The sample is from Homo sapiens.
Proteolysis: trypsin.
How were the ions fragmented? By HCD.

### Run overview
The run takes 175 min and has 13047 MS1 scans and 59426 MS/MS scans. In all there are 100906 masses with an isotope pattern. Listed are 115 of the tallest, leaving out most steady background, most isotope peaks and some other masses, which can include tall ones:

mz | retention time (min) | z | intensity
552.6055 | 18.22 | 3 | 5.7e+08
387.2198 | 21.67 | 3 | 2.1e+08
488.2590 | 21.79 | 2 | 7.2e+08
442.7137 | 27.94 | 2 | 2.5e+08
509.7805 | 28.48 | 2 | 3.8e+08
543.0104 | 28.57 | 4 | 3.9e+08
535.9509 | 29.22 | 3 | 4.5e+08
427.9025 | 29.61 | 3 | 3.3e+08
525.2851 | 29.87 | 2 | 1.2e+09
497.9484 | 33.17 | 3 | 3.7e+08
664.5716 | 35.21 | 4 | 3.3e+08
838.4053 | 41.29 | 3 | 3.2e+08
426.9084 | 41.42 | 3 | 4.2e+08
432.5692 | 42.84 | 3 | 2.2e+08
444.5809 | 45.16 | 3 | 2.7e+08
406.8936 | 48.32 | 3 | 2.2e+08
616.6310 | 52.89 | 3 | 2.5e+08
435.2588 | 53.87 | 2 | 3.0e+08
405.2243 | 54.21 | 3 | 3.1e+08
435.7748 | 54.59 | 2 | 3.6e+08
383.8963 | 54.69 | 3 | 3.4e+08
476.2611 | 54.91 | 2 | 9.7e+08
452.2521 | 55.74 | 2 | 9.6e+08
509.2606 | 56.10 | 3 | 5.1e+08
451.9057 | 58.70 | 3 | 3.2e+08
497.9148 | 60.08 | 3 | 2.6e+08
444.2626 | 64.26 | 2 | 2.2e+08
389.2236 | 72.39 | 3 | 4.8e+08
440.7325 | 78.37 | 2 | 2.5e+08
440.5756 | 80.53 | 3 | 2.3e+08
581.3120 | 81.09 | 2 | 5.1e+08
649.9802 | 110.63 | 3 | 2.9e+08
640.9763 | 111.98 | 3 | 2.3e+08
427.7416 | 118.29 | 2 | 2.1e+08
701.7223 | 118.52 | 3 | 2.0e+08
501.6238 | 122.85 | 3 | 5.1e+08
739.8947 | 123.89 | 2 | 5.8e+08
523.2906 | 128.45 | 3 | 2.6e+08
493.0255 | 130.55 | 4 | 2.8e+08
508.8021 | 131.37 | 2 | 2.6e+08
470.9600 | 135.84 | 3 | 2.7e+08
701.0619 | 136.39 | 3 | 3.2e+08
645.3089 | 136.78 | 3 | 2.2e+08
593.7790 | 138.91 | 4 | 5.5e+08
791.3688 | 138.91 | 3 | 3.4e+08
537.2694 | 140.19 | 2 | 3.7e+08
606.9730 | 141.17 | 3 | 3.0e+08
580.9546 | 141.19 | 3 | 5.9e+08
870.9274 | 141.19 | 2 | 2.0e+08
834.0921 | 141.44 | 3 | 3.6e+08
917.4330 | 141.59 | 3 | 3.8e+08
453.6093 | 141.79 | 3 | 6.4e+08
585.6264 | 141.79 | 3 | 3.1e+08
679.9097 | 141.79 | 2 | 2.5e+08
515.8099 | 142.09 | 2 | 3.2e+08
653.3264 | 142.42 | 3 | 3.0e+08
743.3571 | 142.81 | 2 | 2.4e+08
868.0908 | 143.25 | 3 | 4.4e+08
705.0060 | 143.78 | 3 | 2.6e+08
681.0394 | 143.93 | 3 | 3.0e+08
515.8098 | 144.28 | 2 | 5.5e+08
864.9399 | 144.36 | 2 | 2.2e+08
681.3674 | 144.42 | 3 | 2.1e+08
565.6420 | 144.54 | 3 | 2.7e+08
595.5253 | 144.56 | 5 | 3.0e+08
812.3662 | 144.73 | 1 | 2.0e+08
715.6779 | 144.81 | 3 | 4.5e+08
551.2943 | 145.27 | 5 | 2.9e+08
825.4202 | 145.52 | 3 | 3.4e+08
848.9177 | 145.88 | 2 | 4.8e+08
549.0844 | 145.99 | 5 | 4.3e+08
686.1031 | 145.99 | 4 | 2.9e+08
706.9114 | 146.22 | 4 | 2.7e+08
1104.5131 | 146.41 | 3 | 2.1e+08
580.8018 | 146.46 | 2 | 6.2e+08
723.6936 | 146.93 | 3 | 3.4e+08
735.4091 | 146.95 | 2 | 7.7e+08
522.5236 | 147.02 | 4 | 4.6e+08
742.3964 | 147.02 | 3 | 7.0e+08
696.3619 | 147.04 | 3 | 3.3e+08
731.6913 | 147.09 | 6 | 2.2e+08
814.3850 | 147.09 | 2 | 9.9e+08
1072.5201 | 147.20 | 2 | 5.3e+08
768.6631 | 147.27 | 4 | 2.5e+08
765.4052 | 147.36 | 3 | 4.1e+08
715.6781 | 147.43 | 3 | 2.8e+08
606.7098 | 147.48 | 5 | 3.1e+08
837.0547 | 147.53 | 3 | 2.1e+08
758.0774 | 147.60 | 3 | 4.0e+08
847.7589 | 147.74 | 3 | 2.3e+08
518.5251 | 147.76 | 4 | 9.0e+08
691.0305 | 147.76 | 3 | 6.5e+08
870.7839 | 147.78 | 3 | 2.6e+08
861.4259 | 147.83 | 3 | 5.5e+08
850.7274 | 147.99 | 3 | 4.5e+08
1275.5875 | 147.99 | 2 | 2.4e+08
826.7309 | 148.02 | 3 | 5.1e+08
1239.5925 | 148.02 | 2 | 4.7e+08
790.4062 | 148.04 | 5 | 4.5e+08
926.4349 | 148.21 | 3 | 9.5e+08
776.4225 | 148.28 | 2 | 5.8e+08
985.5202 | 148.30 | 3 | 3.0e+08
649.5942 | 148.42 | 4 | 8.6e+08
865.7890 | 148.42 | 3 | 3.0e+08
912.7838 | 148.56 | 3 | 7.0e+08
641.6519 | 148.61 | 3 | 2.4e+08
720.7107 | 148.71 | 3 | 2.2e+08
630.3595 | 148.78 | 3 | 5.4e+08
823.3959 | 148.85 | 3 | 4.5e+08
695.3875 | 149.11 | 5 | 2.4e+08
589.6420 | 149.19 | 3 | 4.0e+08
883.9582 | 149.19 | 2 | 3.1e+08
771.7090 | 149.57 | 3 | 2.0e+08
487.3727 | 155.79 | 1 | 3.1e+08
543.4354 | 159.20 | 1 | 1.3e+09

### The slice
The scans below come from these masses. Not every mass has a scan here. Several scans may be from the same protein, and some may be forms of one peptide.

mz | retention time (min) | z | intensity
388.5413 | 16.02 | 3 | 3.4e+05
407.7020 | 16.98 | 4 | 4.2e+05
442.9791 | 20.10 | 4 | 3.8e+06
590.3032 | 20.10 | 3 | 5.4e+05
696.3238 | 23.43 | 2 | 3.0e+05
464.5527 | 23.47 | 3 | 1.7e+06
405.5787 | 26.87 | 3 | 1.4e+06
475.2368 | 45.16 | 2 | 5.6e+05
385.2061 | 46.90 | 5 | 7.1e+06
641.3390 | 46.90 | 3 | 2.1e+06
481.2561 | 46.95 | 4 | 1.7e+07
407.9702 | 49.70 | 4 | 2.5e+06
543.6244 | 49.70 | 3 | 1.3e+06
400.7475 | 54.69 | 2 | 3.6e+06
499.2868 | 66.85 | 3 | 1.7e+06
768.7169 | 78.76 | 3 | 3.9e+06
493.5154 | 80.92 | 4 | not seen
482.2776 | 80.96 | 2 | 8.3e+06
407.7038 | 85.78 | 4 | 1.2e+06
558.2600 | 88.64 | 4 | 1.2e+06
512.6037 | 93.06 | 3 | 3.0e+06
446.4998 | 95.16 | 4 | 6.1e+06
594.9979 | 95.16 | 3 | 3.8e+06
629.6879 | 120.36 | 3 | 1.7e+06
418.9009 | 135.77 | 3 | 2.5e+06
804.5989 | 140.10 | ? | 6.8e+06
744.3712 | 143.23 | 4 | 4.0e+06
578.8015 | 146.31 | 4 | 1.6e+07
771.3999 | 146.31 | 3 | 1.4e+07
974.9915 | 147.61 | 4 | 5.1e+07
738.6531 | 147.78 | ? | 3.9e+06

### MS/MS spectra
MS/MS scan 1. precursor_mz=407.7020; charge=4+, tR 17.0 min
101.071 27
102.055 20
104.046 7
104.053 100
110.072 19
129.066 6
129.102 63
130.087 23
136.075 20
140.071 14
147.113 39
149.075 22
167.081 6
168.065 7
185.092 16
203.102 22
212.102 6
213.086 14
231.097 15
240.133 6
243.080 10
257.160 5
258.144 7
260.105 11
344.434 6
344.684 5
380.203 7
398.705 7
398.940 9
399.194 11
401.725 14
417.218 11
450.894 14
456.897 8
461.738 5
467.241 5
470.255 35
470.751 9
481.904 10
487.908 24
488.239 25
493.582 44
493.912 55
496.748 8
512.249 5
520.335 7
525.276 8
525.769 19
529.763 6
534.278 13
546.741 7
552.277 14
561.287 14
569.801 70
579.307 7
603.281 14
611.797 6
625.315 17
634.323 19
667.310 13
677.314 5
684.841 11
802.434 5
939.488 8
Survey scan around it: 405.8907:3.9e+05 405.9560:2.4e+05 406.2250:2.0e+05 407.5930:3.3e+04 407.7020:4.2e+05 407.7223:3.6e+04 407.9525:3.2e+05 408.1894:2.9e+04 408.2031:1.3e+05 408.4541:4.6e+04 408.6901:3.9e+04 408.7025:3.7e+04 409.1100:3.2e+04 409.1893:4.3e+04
Best hit: MQTEAQHERELQK
Est. probability: 99%
Peak identities: immonium Q = 101.071; immonium E = 102.055; immonium M = 104.053; immonium H = 110.072; y1-H2O = 129.102; y1-NH3 = 130.087; y1 = 147.113; internal TE-CO = 203.102; internal TE-H2O = 213.086; internal TE = 231.097; b2-NH3 = 243.080; y2-H2O = 257.160; y2-NH3 = 258.144; b2 = 260.105; y9+++ = 380.203; y6++ = 401.725; y11+++ = 456.897; y7-NH3++ = 461.738; y7++ = 470.255; y8-H2O++ = 525.276; y8-NH3++ = 525.769; y8++ = 534.278; y9-NH3++ = 561.287; y9++ = 569.801; y10-H2O++ = 625.315; y10++ = 634.323; b11++ = 677.314; y11++ = 684.841; y6 = 802.434; y7 = 939.488

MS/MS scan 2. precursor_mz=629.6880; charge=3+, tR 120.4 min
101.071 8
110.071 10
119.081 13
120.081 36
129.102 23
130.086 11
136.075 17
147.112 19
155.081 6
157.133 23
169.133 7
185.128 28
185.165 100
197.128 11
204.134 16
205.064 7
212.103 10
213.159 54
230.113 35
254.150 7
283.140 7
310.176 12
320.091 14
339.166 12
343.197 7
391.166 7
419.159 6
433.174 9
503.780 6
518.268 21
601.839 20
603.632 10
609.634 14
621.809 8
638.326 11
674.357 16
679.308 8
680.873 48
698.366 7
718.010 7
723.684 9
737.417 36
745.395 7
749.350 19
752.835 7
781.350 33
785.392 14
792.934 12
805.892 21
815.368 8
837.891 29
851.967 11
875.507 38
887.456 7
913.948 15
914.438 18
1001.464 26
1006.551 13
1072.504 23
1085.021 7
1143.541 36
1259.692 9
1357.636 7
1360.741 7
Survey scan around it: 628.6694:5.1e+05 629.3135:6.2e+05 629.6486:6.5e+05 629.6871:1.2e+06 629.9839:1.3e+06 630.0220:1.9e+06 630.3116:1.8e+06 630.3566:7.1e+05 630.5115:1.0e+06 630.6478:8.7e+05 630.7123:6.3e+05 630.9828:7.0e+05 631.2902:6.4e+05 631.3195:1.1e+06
Best hit: LATQLTGPVMPVRNVYK
Est. probability: 99%
Peak identities: immonium Q = 101.071; y1-H2O = 129.102; y1-NH3 = 130.086; immonium Y = 136.075; y1 = 147.112; a2 = 157.133; b2 = 185.128; internal GPV = 254.150; y2 = 310.176; internal TQL = 343.197; y8++ = 503.780; y10++ = 601.839; y12++ = 680.873; y13++ = 737.417; y14-NH3++ = 792.934; y15++ = 851.967; y7 = 875.507; y8 = 1006.551; y11 = 1259.692; y12 = 1360.741
Probable second peptide in the scan: IVIGM[+15.9949]DVAASEFYRDGK, 3+, precursor 629.65. Ions: y2 = 204.134; b2 = 213.159; y5 = 638.326; y6 = 785.392; y7 = 914.438; y8 = 1001.464; y9 = 1072.504; y10 = 1143.541; y12 = 1357.636

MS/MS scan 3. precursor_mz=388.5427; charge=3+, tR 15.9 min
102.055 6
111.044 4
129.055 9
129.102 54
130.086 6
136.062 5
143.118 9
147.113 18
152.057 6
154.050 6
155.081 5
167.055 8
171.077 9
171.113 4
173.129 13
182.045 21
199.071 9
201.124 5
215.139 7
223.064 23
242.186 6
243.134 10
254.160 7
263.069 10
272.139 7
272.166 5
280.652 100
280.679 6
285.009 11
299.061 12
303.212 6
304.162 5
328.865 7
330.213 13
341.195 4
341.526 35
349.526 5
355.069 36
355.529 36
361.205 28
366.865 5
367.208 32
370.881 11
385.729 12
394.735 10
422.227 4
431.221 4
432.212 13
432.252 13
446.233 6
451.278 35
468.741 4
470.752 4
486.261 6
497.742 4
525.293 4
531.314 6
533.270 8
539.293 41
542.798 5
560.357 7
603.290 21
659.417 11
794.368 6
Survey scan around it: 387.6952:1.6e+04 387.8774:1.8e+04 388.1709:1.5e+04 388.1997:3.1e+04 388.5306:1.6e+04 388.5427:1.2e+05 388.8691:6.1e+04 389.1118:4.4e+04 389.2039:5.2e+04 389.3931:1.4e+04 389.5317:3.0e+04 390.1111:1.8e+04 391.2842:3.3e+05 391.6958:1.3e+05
Best hit: DM[+15.9949]LEVKERK
Est. probability: 90%
Peak identities: immonium E = 102.055; y1-H2O = 129.102; y1-NH3 = 130.086; y1 = 147.113; b2-CH4SO = 199.071; b2 = 263.069; y4-NH3++ = 272.166; y4++ = 280.679; y2 = 303.212; y5++ = 330.213; precursor-CH4SO+++ = 367.208; y6-H2O++ = 385.729; y6++ = 394.735; y3 = 432.252; y7++ = 451.278; y4 = 560.357; y5 = 659.417

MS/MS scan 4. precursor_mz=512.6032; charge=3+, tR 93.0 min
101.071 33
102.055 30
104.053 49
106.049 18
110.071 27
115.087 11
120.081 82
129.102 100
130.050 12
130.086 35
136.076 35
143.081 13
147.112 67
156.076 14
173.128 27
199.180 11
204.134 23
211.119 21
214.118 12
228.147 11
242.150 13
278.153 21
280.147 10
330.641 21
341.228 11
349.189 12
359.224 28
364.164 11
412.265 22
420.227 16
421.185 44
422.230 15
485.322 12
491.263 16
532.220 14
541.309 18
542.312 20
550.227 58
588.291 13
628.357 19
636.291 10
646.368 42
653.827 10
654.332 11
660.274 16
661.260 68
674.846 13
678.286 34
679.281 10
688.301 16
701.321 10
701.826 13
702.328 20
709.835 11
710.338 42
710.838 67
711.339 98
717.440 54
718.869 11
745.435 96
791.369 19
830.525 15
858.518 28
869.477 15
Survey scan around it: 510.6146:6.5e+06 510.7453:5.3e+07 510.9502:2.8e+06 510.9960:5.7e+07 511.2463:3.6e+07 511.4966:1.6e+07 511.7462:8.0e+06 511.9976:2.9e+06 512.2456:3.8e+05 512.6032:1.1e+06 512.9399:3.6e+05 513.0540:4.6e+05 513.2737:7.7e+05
Best hit: VFRVGSVLQEGC[+57.0215]GK
Est. probability: 99%
Peak identities: immonium Q = 101.071; immonium E = 102.055; immonium F = 120.081; y1-H2O = 129.102; y1-NH3 = 130.086; y1 = 147.112; y2 = 204.134; internal LQ = 242.150; y6-H2O++ = 330.641; y3 = 364.164; y4 = 421.185; y5-H2O = 532.220; b5-NH3 = 542.312; y5 = 550.227; b6-H2O = 628.357; b6 = 646.368; y6-H2O = 660.274; y6-NH3 = 661.260; y6 = 678.286; a7 = 717.440; y13++ = 718.869; b7 = 745.435; y7 = 791.369; a8 = 830.525; b8 = 858.518

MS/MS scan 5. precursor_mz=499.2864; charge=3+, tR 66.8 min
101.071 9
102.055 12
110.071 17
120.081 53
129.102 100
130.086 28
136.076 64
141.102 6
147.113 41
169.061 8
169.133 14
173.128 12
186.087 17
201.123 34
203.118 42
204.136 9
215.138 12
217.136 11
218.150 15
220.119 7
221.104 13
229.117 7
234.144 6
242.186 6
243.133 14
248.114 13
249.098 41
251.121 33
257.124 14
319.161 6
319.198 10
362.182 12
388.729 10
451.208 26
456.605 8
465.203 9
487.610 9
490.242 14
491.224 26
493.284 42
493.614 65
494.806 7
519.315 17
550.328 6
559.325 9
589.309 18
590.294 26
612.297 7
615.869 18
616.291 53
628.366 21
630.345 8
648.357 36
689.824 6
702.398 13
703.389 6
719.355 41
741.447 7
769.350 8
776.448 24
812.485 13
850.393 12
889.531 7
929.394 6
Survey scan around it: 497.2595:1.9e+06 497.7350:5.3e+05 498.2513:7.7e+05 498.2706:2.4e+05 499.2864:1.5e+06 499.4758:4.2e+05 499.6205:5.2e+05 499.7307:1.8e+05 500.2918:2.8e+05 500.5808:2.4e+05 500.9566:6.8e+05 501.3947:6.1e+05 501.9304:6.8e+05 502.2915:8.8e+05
Best hit: QHIEVLKESLTAK
Est. probability: 99%
Peak identities: a1 = 101.071; immonium E = 102.055; immonium H = 110.071; y1-H2O = 129.102; y1-NH3 = 130.086; y1 = 147.113; y2-NH3 = 201.123; internal LT = 215.138; y2 = 218.150; internal EV = 229.117; internal LK = 242.186; internal IE = 243.133; b2-H2O = 248.114; b2-NH3 = 249.098; y3 = 319.198; b3-NH3 = 362.182; y7++ = 388.729; b4-H2O = 490.242; b4-NH3 = 491.224; precursor-H2O+++ = 493.284; precursor-NH3+++ = 493.614; y9++ = 494.806; y5 = 519.315; y10-H2O++ = 550.328; y10++ = 559.325; b5-H2O = 589.309; b5-NH3 = 590.294; y11++ = 615.869; y6-H2O = 630.345; y6 = 648.357; b6-H2O = 702.398; y7 = 776.448; y8 = 889.531
Probable second peptide in the scan: GQALPDVVAK, 2+, precursor 499.29. Ions: b2 = 186.087; b3 = 257.124; y6 = 628.366; y7 = 741.447; y8 = 812.485

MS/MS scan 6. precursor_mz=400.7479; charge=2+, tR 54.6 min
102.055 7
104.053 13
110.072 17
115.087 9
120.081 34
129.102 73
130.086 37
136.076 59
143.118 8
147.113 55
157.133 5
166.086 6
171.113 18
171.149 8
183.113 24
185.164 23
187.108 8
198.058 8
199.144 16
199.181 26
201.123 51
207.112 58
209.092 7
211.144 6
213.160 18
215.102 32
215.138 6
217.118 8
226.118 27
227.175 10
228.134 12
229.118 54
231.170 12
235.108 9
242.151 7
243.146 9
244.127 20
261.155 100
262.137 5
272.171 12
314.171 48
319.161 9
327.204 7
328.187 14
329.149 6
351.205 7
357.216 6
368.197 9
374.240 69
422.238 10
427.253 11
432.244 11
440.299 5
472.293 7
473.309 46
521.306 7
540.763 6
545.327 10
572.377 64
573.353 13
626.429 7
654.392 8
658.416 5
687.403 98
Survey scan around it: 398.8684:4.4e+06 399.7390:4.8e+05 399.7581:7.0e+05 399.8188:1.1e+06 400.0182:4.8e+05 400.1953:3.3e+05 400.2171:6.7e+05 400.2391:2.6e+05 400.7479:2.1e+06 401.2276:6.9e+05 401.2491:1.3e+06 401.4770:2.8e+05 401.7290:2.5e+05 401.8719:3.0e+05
Best hit: IDVVINK
Est. probability: 99%
Peak identities: y1-H2O = 129.102; y1-NH3 = 130.086; y1 = 147.113; internal VV-CO = 171.149; internal VI-CO = 185.164; internal DV-CO = 187.108; internal VV = 199.144; a2 = 201.123; internal VI = 213.160; internal DV = 215.102; internal IN = 228.134; b2 = 229.118; y2-H2O = 243.146; y2-NH3 = 244.127; y2 = 261.155; internal DVV = 314.171; internal VIN = 327.204; b3 = 328.187; y3-NH3 = 357.216; y3 = 374.240; b4 = 427.253; y4 = 473.309; y5 = 572.377; y6 = 687.403

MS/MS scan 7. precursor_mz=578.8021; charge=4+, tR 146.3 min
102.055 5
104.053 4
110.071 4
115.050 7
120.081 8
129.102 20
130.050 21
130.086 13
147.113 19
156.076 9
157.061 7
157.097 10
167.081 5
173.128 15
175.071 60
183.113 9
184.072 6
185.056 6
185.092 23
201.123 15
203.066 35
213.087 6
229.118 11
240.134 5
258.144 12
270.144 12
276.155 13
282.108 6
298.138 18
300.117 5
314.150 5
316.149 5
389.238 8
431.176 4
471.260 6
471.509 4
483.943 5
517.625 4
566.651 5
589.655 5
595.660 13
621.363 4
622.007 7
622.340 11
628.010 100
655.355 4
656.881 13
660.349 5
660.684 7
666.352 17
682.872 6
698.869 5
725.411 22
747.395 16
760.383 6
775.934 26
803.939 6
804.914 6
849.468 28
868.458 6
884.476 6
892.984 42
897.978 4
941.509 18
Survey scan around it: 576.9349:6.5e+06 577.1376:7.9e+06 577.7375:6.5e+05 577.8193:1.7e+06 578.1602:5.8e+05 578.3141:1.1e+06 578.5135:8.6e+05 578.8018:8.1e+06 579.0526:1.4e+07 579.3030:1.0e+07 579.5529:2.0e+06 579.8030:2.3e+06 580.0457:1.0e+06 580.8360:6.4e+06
Best hit: DSLDPSFTHALRLVNQEIEK
Est. probability: 99%
Peak identities: immonium E = 102.055; immonium H = 110.071; immonium F = 120.081; y1-H2O = 129.102; y1-NH3 = 130.086; y1 = 147.113; internal PS-CO = 157.097; internal PS-H2O = 167.081; internal SL-CO = 173.128; a2 = 175.071; internal SL-H2O = 183.113; b2-H2O = 185.056; internal PS = 185.092; internal SL = 201.123; b2 = 203.066; internal DP = 213.087; internal LD = 229.118; y2-H2O = 258.144; y2 = 276.155; internal DPS-H2O = 282.108; b3-H2O = 298.138; internal DPS = 300.117; b3 = 316.149; y3 = 389.238; b4 = 431.176; y12+++ = 483.943; y13+++ = 517.625; y14+++ = 566.651; y15+++ = 595.660; y10++ = 621.363; y16+++ = 628.010; y11++ = 656.881; y17+++ = 666.352; y12++ = 725.411; y6 = 760.383; y13++ = 775.934; y14++ = 849.468; y15-NH3++ = 884.476; y15++ = 892.984; y16++ = 941.509

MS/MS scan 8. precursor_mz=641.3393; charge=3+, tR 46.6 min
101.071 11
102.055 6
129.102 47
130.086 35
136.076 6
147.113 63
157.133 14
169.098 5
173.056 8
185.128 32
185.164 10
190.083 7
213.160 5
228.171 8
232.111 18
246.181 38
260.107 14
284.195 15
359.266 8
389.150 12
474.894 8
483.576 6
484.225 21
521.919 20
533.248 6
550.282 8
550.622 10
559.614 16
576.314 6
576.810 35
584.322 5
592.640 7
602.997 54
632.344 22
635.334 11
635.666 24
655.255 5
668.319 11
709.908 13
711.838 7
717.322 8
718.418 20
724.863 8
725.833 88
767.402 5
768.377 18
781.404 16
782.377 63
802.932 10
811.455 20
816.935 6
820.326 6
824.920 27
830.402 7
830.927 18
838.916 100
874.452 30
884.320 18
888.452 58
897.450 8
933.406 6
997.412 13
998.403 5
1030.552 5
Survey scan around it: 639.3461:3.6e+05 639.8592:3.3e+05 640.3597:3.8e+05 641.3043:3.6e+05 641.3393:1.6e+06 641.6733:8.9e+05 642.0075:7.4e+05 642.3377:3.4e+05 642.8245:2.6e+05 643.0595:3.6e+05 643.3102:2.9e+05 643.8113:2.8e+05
Best hit: N[+0.9840]GQGEPARVRC[+57.0215]SHLLVK
Est. probability: 95%
Peak identities: immonium Q = 101.071; immonium E = 102.055; y1-H2O = 129.102; y1-NH3 = 130.086; y1 = 147.113; internal PA = 169.098; b2 = 173.056; internal LV-CO = 185.164; internal LV = 213.160; y2-H2O = 228.171; y2 = 246.181; y3 = 359.266; y16+++ = 602.997; precursor-H2O+++ = 635.334; precursor-NH3+++ = 635.666; y12-NH3++ = 709.908; b13-NH3++ = 717.322; y12++ = 718.418; b13++ = 725.833; b14++ = 782.377; y14-NH3++ = 802.932; y14++ = 811.455; b15-NH3++ = 830.402; b15++ = 838.916; b16++ = 888.452

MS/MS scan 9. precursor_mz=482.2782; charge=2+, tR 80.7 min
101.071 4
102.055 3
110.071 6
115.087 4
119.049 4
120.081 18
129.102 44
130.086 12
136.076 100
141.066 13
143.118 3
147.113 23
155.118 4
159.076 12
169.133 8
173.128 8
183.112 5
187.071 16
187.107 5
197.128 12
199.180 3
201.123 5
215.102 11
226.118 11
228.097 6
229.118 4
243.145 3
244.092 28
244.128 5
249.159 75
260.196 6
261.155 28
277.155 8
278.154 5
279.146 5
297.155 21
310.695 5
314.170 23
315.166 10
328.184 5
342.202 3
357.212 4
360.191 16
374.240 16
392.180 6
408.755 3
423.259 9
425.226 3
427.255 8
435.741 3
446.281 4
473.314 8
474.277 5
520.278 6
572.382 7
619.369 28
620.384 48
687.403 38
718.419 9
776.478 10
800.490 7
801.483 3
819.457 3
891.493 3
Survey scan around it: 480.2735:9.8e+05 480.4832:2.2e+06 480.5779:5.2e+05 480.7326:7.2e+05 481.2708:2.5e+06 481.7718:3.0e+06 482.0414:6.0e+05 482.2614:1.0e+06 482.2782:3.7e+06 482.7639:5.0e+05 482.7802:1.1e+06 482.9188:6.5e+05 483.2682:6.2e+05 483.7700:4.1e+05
Against scan 6, the neutral mass is about 163.06 Da heavier. The peaks in common include that scan's y1, y2, y3, y5 and y6. Moved by the same mass: that scan's b2 to 392.180 (b3 here).
Best hit: YIDVVINK
Est. probability: 99%
Peak identities: y1-H2O = 129.102; y1-NH3 = 130.086; immonium Y = 136.076; y1 = 147.113; internal DV-CO = 187.107; internal ID-CO = 201.123; internal DV = 215.102; internal ID = 229.118; y2-H2O = 243.145; y2-NH3 = 244.128; a2 = 249.159; y2 = 261.155; b2 = 277.155; internal DVV = 314.170; internal IDV = 328.184; y3-NH3 = 357.212; y3 = 374.240; b3 = 392.180; internal IDVV = 427.255; y5 = 572.382; y6 = 687.403; y7 = 800.490

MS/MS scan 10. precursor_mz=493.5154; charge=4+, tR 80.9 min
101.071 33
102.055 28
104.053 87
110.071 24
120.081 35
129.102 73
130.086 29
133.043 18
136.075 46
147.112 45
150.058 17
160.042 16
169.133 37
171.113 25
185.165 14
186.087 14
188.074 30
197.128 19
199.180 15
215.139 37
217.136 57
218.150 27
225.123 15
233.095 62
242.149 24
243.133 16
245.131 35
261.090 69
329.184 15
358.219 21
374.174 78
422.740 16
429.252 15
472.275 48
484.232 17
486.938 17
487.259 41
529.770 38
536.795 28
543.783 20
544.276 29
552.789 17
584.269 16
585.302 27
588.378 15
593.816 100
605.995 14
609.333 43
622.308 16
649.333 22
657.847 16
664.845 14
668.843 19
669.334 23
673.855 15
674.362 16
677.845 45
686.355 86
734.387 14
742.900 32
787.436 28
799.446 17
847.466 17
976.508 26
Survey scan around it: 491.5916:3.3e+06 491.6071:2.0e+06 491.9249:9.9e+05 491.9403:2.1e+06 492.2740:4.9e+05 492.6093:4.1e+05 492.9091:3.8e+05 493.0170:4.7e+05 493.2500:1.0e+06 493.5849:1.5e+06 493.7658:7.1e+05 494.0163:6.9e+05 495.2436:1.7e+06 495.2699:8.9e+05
Best hit: IMELLGQNEVEQRQRK
Est. probability: 99%
Peak identities: immonium Q = 101.071; immonium E = 102.055; immonium M = 104.053; y1-H2O = 129.102; y1-NH3 = 130.086; y1 = 147.112; internal LG = 171.113; internal GQ = 186.087; internal EL-CO = 215.139; a2 = 217.136; internal EL-H2O = 225.123; internal ME-CO = 233.095; internal EL = 243.133; b2 = 245.131; internal ME = 261.090; y5++ = 358.219; b3 = 374.174; y6++ = 422.740; y7++ = 472.275; b4 = 487.259; y8++ = 536.795; y9-NH3++ = 585.302; y9++ = 593.816; y10-NH3++ = 649.333; y10++ = 657.847; y11-NH3++ = 677.845; y11++ = 686.355; y12-NH3++ = 734.387; y12++ = 742.900; y13++ = 799.446

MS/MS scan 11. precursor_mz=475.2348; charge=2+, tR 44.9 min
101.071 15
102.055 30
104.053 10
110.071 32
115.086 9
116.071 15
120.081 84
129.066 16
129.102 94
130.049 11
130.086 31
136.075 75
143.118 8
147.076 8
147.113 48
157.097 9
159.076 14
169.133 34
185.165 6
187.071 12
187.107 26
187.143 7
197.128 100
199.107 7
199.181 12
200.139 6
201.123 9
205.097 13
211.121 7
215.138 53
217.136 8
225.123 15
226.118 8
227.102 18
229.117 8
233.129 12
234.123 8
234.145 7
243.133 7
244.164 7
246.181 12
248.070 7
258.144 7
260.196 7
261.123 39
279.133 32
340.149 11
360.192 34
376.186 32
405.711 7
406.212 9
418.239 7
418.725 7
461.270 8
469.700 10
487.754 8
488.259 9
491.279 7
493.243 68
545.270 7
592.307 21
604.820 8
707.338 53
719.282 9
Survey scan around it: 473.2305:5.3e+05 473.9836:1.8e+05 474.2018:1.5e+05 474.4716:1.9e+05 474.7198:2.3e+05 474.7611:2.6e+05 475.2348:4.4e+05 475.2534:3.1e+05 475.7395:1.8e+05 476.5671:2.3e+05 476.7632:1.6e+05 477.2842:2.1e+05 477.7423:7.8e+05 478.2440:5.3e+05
Best hit: EIDVSC[+57.0215]VK
Est. probability: 99%
Peak identities: a1 = 102.055; y1-H2O = 129.102; y1-NH3 = 130.086; y1 = 147.113; a2 = 215.138; b2-H2O = 225.123; b2 = 243.133; y2 = 246.181; b3-H2O = 340.149; y3 = 406.212; y4 = 493.243; y5 = 592.307; y6 = 707.338

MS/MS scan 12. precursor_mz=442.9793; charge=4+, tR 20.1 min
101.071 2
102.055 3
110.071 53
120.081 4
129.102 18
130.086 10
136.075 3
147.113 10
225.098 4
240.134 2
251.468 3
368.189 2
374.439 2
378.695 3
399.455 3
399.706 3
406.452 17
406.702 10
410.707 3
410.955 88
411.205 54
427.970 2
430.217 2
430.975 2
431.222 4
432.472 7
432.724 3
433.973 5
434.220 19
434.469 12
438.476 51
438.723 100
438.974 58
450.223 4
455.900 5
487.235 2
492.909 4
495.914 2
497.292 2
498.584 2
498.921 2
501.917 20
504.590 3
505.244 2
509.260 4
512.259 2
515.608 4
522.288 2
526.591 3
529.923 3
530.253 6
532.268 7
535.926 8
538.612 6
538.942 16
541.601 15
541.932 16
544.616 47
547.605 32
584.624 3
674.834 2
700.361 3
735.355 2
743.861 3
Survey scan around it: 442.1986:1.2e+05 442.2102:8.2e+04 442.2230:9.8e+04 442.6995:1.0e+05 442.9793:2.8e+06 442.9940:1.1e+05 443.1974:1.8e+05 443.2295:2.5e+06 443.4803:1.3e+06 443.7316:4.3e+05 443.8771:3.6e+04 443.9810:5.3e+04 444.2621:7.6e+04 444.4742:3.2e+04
Best hit: HSQSRRPSSWRQEK
Est. probability: 99%
Peak identities: immonium Q = 101.071; immonium E = 102.055; immonium H = 110.071; y1-H2O = 129.102; y1-NH3 = 130.086; y1 = 147.113; b2 = 225.098; b6+++ = 251.468; b6-NH3++ = 368.189; internal SWR = 430.217; precursor-H2O++++ = 438.476; precursor-NH3++++ = 438.723; precursor-NH3++++ isotope = 438.974; b11+++ = 455.900; internal SRRP = 497.292; b12+++ = 498.584; b12+++ isotope = 498.921; y8++ = 509.260; b9++ = 512.259; y12+++ = 515.608; b13+++ = 541.601; b13+++ isotope = 541.932; y13+++ = 544.616; b11-NH3++ = 674.834; y11-NH3++ = 700.361

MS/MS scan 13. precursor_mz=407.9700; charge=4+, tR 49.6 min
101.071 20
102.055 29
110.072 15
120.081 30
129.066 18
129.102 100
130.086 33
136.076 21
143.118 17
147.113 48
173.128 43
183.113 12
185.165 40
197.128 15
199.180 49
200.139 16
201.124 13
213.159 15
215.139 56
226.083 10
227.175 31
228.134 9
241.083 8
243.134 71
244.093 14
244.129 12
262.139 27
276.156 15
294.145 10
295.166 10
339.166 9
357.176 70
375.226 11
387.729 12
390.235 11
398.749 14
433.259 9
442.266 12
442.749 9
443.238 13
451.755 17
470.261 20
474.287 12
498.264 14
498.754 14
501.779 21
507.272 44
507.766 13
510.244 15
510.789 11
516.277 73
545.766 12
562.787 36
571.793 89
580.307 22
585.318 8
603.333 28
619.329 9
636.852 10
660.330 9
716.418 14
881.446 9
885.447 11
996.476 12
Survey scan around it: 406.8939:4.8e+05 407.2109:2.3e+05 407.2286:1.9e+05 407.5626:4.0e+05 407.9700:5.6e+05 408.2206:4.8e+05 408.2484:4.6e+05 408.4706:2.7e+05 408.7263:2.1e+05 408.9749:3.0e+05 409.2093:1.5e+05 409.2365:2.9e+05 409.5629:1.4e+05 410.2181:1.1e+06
Best hit: IENLQEQLRDKDK
Est. probability: 99%
Peak identities: immonium Q = 101.071; immonium E = 102.055; y1-H2O = 129.102; y1-NH3 = 130.086; y1 = 147.113; internal NL-CO = 200.139; a2 = 215.139; internal EN-H2O = 226.083; internal NL = 228.134; b2 = 243.134; internal EN = 244.093; y2-H2O = 244.129; y2 = 262.139; b3-H2O = 339.166; b3 = 357.176; y6++ = 387.729; y3 = 390.235; a4 = 442.266; y7-H2O++ = 442.749; y7-NH3++ = 443.238; y7++ = 451.755; b4 = 470.261; y8-H2O++ = 507.272; y8-NH3++ = 507.766; y8++ = 516.277; y9-NH3++ = 571.793; y9++ = 580.307; y10++ = 636.852

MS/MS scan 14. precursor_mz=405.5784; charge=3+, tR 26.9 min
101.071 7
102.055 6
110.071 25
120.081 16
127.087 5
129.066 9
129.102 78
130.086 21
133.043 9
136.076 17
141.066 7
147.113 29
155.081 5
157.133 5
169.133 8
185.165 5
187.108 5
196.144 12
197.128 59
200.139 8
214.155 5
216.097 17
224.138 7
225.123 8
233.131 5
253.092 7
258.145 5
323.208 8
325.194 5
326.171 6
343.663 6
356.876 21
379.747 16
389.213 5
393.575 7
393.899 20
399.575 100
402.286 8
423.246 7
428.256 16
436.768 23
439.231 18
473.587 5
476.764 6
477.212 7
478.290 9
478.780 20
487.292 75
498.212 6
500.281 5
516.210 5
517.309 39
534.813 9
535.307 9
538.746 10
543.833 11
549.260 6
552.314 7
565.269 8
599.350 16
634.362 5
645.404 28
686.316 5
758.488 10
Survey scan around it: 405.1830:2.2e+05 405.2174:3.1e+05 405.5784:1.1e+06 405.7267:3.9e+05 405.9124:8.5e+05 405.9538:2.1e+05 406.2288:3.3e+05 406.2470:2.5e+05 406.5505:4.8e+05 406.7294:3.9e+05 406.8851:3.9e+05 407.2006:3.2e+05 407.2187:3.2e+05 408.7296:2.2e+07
Best hit: QLTNLKDRVK
Est. probability: 99%
Peak identities: a1 = 101.071; y1-H2O = 129.102; y1-NH3 = 130.086; y1 = 147.113; a2 = 214.155; internal TN = 216.097; b2-H2O = 224.138; b2-NH3 = 225.123; y5++ = 323.208; b3-NH3 = 326.171; y6++ = 379.747; precursor-H2O+++ = 399.575; y3 = 402.286; y7-NH3++ = 428.256; y7++ = 436.768; b4-H2O = 439.231; b8-NH3++ = 476.764; y8-H2O++ = 478.290; y8-NH3++ = 478.780; y8++ = 487.292; y4-NH3 = 500.281; y4 = 517.309; b9++ = 534.813; y9++ = 543.833; b5-H2O = 552.314; y5 = 645.404; y6 = 758.488

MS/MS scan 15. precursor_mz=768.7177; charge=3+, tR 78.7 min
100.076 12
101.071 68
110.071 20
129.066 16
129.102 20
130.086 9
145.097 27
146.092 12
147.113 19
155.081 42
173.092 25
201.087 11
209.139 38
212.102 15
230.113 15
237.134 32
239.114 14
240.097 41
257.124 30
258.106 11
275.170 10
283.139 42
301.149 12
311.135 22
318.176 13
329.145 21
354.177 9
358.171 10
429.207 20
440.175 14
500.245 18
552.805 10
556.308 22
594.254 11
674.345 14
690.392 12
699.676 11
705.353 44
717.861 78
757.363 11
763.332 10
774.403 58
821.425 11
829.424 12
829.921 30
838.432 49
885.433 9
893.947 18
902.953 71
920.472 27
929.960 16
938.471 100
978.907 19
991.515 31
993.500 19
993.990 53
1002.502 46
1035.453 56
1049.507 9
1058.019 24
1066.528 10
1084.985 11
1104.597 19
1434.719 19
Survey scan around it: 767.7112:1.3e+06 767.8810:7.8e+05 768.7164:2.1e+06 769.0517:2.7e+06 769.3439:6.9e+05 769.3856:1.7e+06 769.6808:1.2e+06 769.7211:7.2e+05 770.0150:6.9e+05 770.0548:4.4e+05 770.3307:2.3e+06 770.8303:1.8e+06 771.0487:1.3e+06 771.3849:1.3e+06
Best hit: ATQQAEQLSNELATERSTAQK
Est. probability: 99%
Peak identities: immonium Q = 101.071; y1-H2O = 129.102; y1-NH3 = 130.086; a2 = 145.097; y1 = 147.113; b2-H2O = 155.081; b2 = 173.092; internal AE = 201.087; internal TQ-H2O = 212.102; internal TQ = 230.113; internal EQ-H2O = 240.097; internal QQ = 257.124; internal EQ = 258.106; y2 = 275.170; b3-H2O = 283.139; b3 = 301.149; internal QAE-H2O = 311.135; internal QAE = 329.145; internal TQQ = 358.171; b4 = 429.207; b5 = 500.245; y10++ = 552.805; y12++ = 674.345; y6 = 690.392; y13++ = 717.861; y14++ = 774.403; y15-H2O++ = 829.424; y15-NH3++ = 829.921; y15++ = 838.432; y16-H2O++ = 893.947; y16++ = 902.953; y8 = 920.472; y17-NH3++ = 929.960; y17++ = 938.471; y9 = 991.515; y18-H2O++ = 993.500; y18-NH3++ = 993.990; y18++ = 1002.502; y19-NH3++ = 1058.019; y19++ = 1066.528; y10 = 1104.597; y13 = 1434.719

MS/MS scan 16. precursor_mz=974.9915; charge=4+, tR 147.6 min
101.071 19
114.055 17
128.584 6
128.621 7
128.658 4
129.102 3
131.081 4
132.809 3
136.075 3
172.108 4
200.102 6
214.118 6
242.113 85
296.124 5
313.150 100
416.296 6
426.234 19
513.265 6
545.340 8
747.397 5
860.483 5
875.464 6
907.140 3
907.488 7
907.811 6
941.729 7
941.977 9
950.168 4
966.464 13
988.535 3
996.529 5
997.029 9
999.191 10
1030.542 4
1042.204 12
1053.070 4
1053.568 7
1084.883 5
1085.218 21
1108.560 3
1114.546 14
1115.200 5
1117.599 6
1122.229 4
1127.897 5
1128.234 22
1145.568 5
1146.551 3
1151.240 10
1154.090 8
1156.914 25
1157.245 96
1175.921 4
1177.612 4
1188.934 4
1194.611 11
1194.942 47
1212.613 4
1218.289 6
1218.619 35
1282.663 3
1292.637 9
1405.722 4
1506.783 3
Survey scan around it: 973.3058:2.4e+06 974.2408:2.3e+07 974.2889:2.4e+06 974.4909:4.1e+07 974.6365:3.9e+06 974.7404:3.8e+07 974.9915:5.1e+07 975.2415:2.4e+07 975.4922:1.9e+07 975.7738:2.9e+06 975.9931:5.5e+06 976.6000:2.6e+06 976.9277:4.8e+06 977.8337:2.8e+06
Best hit: unknown

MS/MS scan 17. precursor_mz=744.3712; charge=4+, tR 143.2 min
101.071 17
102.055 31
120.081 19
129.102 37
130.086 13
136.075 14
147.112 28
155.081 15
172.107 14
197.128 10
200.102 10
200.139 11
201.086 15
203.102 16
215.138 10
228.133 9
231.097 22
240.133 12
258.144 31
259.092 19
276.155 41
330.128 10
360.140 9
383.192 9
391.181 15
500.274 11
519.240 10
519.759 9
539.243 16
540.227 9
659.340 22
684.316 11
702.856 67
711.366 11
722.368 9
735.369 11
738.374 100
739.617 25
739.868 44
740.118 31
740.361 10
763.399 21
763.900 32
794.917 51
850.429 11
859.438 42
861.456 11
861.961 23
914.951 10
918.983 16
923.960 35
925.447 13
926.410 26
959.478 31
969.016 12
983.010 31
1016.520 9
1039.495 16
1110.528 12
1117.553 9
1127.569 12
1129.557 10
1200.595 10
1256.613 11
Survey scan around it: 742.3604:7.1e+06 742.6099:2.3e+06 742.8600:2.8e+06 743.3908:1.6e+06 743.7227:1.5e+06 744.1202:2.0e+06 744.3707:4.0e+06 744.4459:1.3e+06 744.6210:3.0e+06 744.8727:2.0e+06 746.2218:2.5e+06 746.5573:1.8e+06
Best hit: QADLEKEELAEELASSLSGRNALQDEK picked at isotope +1
Est. probability: 99%
Peak identities: a1 = 101.071; immonium E = 102.055; y1-H2O = 129.102; y1-NH3 = 130.086; y1 = 147.112; a2 = 172.107; b2 = 200.102; internal AE = 201.086; internal EE-CO = 231.097; y2-H2O = 258.144; internal EE = 259.092; y2 = 276.155; internal AEE = 330.128; y3 = 391.181; internal LEKE = 500.274; y4 = 519.240; b9-H2O++ = 519.759; b5-H2O = 539.243; b5-NH3 = 540.227; y12++ = 659.340; b12-H2O++ = 684.316; y13++ = 702.856; y14++ = 738.374; precursor-H2O++++ = 739.617; precursor-NH3++++ = 739.868; precursor-NH3++++ isotope = 740.118; y15++ = 794.917; y16-H2O++ = 850.429; y16++ = 859.438; y17-H2O++ = 914.951; y17++ = 923.960; b8-NH3 = 926.410; y18++ = 959.478; b9-NH3 = 1039.495; b10-NH3 = 1110.528; y10 = 1117.553; y22-NH3++ = 1200.595

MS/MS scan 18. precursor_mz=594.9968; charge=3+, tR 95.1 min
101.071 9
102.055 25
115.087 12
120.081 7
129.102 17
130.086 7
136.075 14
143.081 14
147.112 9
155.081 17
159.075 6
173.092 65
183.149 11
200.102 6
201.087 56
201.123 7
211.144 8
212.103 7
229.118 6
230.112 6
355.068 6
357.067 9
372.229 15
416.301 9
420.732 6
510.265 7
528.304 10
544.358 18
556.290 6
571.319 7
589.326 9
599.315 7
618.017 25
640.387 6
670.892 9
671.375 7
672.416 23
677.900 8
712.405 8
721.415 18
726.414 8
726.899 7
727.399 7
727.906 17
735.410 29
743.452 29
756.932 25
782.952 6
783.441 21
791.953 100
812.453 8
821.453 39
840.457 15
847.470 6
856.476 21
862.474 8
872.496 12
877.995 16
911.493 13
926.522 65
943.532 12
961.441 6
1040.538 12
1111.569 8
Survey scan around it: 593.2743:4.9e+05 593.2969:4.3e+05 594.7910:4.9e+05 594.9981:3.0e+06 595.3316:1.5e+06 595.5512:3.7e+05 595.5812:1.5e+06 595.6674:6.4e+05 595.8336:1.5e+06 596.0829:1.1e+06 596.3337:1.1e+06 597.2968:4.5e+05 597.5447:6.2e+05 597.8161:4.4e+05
Best hit: AELERLQAEAQQLRK
Est. probability: 99%
Peak identities: immonium Q = 101.071; immonium E = 102.055; y1-H2O = 129.102; y1-NH3 = 130.086; y1 = 147.112; a2 = 173.092; internal QA = 200.102; b2 = 201.087; y6++ = 372.229; y3 = 416.301; b7++ = 420.732; y13+++ = 528.304; y4 = 544.358; b10++ = 556.290; a5 = 571.319; precursor-NH3+++ = 589.326; b5 = 599.315; y11++ = 670.892; y5 = 672.416; b6 = 712.405; y12-NH3++ = 726.899; y12-NH3++ isotope = 727.399; y12++ = 735.410; y6 = 743.452; y13-H2O++ = 782.952; y13-NH3++ = 783.441; y13++ = 791.953; b7 = 840.457; y14-H2O++ = 847.470; y14++ = 856.476; y7 = 872.496; b8 = 911.493; y8 = 943.532; b9 = 1040.538; b10 = 1111.569

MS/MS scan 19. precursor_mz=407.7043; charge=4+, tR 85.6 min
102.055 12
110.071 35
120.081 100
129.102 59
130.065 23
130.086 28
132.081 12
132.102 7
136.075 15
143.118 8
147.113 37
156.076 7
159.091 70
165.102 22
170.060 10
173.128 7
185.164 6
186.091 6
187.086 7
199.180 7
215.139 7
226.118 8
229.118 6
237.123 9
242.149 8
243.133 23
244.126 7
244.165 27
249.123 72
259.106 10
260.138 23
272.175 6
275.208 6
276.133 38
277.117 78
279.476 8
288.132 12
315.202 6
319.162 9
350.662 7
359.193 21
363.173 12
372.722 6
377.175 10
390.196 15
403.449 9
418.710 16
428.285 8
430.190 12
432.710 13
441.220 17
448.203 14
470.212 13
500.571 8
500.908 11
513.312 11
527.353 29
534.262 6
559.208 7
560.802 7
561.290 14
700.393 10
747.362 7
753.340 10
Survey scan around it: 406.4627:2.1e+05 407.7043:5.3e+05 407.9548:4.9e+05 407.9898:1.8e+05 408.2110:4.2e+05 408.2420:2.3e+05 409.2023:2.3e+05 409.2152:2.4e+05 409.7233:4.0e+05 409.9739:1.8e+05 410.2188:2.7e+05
Best hit: KN[+0.9840]RGWTHWIEGDK
Est. probability: 85%
Alternatives: anything else 15%
Peak identities: immonium E = 102.055; immonium H = 110.071; y1-H2O = 129.102; y1-NH3 = 130.086; y1 = 147.113; immonium W = 159.091; b2-H2O = 226.118; b2 = 244.126; y3 = 319.162; precursor-NH3++++ = 403.449; y4-H2O = 430.190; b7-NH3++ = 432.710; b7++ = 441.220; y4 = 448.203; y12+++ = 500.571; y12+++ isotope = 500.908; b8++ = 534.262; y5 = 561.290; y6 = 747.362

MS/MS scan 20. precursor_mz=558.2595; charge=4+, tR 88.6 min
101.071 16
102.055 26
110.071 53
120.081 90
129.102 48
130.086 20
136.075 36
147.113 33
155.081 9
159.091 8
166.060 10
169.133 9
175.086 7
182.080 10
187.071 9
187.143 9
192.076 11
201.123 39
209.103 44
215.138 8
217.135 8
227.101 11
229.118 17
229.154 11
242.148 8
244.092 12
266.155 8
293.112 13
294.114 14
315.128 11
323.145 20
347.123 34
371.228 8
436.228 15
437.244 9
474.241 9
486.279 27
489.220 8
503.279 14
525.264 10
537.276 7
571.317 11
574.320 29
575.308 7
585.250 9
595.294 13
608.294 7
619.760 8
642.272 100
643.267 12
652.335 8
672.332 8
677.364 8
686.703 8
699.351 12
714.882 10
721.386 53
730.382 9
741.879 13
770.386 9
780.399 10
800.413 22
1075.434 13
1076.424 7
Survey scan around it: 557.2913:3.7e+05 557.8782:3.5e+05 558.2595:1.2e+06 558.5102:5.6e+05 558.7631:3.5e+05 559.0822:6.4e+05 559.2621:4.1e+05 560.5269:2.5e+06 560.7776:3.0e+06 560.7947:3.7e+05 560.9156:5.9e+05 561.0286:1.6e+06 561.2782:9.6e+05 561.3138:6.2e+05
Best hit: AHNIEDDSRMNPEFADQIK
Est. probability: 99%
Peak identities: immonium Q = 101.071; immonium E = 102.055; immonium H = 110.071; immonium F = 120.081; y1-H2O = 129.102; y1-NH3 = 130.086; y1 = 147.113; internal AD = 187.071; b2 = 209.103; internal PE = 227.101; internal QI = 242.148; internal DQ = 244.092; internal ADQ = 315.128; b3 = 323.145; y3-NH3 = 371.228; b4 = 436.228; y8++ = 474.241; internal SRMN = 489.220; y4 = 503.279; y5 = 574.320; b10++ = 585.250; b11++ = 642.272; y6 = 721.386

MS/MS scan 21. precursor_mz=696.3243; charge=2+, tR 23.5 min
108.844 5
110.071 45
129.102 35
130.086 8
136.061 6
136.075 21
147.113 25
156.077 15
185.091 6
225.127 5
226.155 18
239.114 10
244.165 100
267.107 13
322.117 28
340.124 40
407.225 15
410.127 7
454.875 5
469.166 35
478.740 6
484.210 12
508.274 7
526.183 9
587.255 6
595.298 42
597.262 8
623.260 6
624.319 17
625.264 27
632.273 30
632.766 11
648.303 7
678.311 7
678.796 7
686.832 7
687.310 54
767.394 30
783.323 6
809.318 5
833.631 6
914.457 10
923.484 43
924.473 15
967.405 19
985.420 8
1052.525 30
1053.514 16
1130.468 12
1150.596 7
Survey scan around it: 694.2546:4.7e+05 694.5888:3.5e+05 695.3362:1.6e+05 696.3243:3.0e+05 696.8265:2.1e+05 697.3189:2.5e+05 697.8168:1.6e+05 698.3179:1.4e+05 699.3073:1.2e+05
Best hit: SDHEGVASTTYPK
Est. probability: 99%
Peak identities: immonium H = 110.071; y1-H2O = 129.102; y1-NH3 = 130.086; immonium Y = 136.075; y1 = 147.113; y2-H2O = 226.155; internal HE-CO = 239.114; y2 = 244.165; internal HE = 267.107; b3-H2O = 322.117; b3 = 340.124; y3 = 407.225; b4 = 469.166; b10-H2O++ = 484.210; y4 = 508.274; b5 = 526.183; y11++ = 595.298; a6 = 597.262; b6 = 625.264; precursor-H2O++ = 687.310; y7 = 767.394; b8 = 783.323; y9 = 923.484; b10-H2O = 967.405; b10 = 985.420; y10 = 1052.525; b11-H2O = 1130.468

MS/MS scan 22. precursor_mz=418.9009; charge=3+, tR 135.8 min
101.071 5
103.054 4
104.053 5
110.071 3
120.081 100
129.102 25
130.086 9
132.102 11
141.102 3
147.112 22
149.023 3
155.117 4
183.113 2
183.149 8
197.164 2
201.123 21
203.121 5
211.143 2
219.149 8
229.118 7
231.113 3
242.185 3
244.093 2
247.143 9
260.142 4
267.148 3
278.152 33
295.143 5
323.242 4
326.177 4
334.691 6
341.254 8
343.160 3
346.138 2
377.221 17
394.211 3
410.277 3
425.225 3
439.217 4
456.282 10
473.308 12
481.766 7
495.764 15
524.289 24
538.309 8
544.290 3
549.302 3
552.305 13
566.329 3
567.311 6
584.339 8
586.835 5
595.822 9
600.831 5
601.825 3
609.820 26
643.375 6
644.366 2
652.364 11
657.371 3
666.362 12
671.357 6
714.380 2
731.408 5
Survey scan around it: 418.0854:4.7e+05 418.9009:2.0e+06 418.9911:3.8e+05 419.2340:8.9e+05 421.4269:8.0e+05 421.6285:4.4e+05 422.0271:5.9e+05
Best hit: KLVDQFFVMK
Est. probability: 99%
Peak identities: immonium Q = 101.071; immonium M = 104.053; immonium F = 120.081; y1-H2O = 129.102; y1-NH3 = 130.086; y1 = 147.112; internal VM-CO = 203.121; internal FV-CO = 219.149; internal VM = 231.113; b2 = 242.185; internal DQ = 244.093; internal FV = 247.143; y2-H2O = 260.142; internal FF-CO = 267.148; y2 = 278.152; internal FF = 295.143; b3-H2O = 323.242; b3 = 341.254; internal VDQ = 343.160; y3 = 377.221; internal FFV = 394.211; b4 = 456.282; y4 = 524.289; b5-H2O = 566.329; b5-NH3 = 567.311; b5 = 584.339; y5 = 671.357; b6-NH3 = 714.380; b6 = 731.408

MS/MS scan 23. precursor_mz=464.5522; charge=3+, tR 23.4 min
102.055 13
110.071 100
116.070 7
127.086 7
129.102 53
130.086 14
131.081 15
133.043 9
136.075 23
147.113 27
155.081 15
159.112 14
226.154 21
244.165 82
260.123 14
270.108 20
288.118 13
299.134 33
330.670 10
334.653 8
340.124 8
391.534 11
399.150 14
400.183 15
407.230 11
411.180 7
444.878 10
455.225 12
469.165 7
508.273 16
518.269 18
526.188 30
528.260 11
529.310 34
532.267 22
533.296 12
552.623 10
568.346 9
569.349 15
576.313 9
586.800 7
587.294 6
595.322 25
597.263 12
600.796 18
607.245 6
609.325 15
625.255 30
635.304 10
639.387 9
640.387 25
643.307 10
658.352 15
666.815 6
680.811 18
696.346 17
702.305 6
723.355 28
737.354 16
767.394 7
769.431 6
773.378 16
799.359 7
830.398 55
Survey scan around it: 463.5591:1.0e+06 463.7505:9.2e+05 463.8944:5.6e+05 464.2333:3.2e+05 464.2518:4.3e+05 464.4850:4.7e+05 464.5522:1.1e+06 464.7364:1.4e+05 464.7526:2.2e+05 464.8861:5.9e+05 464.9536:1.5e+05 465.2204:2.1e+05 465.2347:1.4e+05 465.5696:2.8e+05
Same neutral mass as scan 21, at another charge and at about the same time. The peaks in common include that scan's b4, b5, b6, y1, y2, y3, y4 and y7.
Best hit: SDHEGVASTTYPK
Est. probability: 99%
Peak identities: immonium E = 102.055; immonium H = 110.071; y1-H2O = 129.102; y1-NH3 = 130.086; immonium Y = 136.075; y1 = 147.113; y2-H2O = 226.154; y2 = 244.165; internal AST = 260.123; b3 = 340.124; y3 = 407.230; b4 = 469.165; y4 = 508.273; b5 = 526.188; a6 = 597.263; b6-H2O = 607.245; y5 = 609.325; b6 = 625.255; y6 = 696.346; y7 = 767.394

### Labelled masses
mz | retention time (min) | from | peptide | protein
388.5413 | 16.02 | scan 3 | DM[+15.9949]LEVKERK | ERC2
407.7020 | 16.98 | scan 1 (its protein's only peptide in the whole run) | MQTEAQHERELQK | TAOK3 (rests on one peptide)
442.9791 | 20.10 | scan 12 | HSQSRRPSSWRQEK | PIN1
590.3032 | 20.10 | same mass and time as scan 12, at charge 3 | HSQSRRPSSWRQEK | PIN1
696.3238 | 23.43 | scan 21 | SDHEGVASTTYPK | ERC2
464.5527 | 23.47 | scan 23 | SDHEGVASTTYPK | ERC2
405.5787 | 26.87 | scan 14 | QLTNLKDRVK | ERC2
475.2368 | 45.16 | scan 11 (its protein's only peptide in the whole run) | EIDVSC[+57.0215]VK | EPHB3 (rests on one peptide)
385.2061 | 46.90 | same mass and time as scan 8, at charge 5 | N[+0.9840]GQGEPARVRC[+57.0215]SHLLVK | PIN1
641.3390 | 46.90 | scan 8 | N[+0.9840]GQGEPARVRC[+57.0215]SHLLVK | PIN1
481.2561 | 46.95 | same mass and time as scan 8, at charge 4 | N[+0.9840]GQGEPARVRC[+57.0215]SHLLVK | PIN1
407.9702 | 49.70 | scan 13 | IENLQEQLRDKDK | ERC2
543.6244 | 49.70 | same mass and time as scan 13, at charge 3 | IENLQEQLRDKDK | ERC2
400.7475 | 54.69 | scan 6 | IDVVINK | KHDRBS3
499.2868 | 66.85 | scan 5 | QHIEVLKESLTAK | ERC2 (or a close relative)
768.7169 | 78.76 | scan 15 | ATQQAEQLSNELATERSTAQK | MYH11
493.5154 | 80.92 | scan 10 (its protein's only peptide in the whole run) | IMELLGQNEVEQRQRK | UCK1 (rests on one peptide)
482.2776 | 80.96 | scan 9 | YIDVVINK | KHDRBS3
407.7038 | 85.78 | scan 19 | KN[+0.9840]RGWTHWIEGDK | RBP7
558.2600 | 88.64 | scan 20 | AHNIEDDSRMNPEFADQIK | ERC2
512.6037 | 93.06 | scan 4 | VFRVGSVLQEGC[+57.0215]GK | SDHA
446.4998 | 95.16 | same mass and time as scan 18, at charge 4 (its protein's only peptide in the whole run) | AELERLQAEAQQLRK | CDC37 (rests on one peptide)
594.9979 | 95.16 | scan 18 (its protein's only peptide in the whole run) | AELERLQAEAQQLRK | CDC37 (rests on one peptide)
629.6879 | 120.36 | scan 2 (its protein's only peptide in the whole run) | LATQLTGPVMPVRNVYK | RPL13 (rests on one peptide)
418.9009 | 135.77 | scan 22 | KLVDQFFVMK | DOCK4
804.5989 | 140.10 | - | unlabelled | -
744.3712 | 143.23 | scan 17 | QADLEKEELAEELASSLSGRNALQDEK picked at isotope +1 | MYH11
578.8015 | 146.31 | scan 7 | DSLDPSFTHALRLVNQEIEK | KHDRBS3
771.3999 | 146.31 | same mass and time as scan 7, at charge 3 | DSLDPSFTHALRLVNQEIEK | KHDRBS3
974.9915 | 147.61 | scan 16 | unlabelled | -
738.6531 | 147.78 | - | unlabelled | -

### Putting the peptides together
- Scans 3, 5, 13, 14, 20, 21 and 23: 6 peptides of ERC protein 2 (ERC2, O15083). These scans cover residues 65-77, 469-481, 532-540, 548-570 and 688-706 of its 957 residues. 1 of the peptides could also come from a close relative.
- Scans 6, 7 and 9: 3 peptides of KH domain-containing, RNA-binding, signal transduction-associated protein 3 (KHDRBS3, O75525). These scans cover residues 14-33 and 45-52 of its 346 residues.
- Scans 8 and 12: 2 peptides of Peptidyl-prolyl cis-trans isomerase NIMA-interacting 1 (PIN1, Q13526). These scans cover residues 47-77 of its 163 residues.
- Scans 15 and 17: 2 peptides of Myosin-11 (MYH11, P35749). These scans cover residues 1705-1731 and 1762-1782 of its 1972 residues.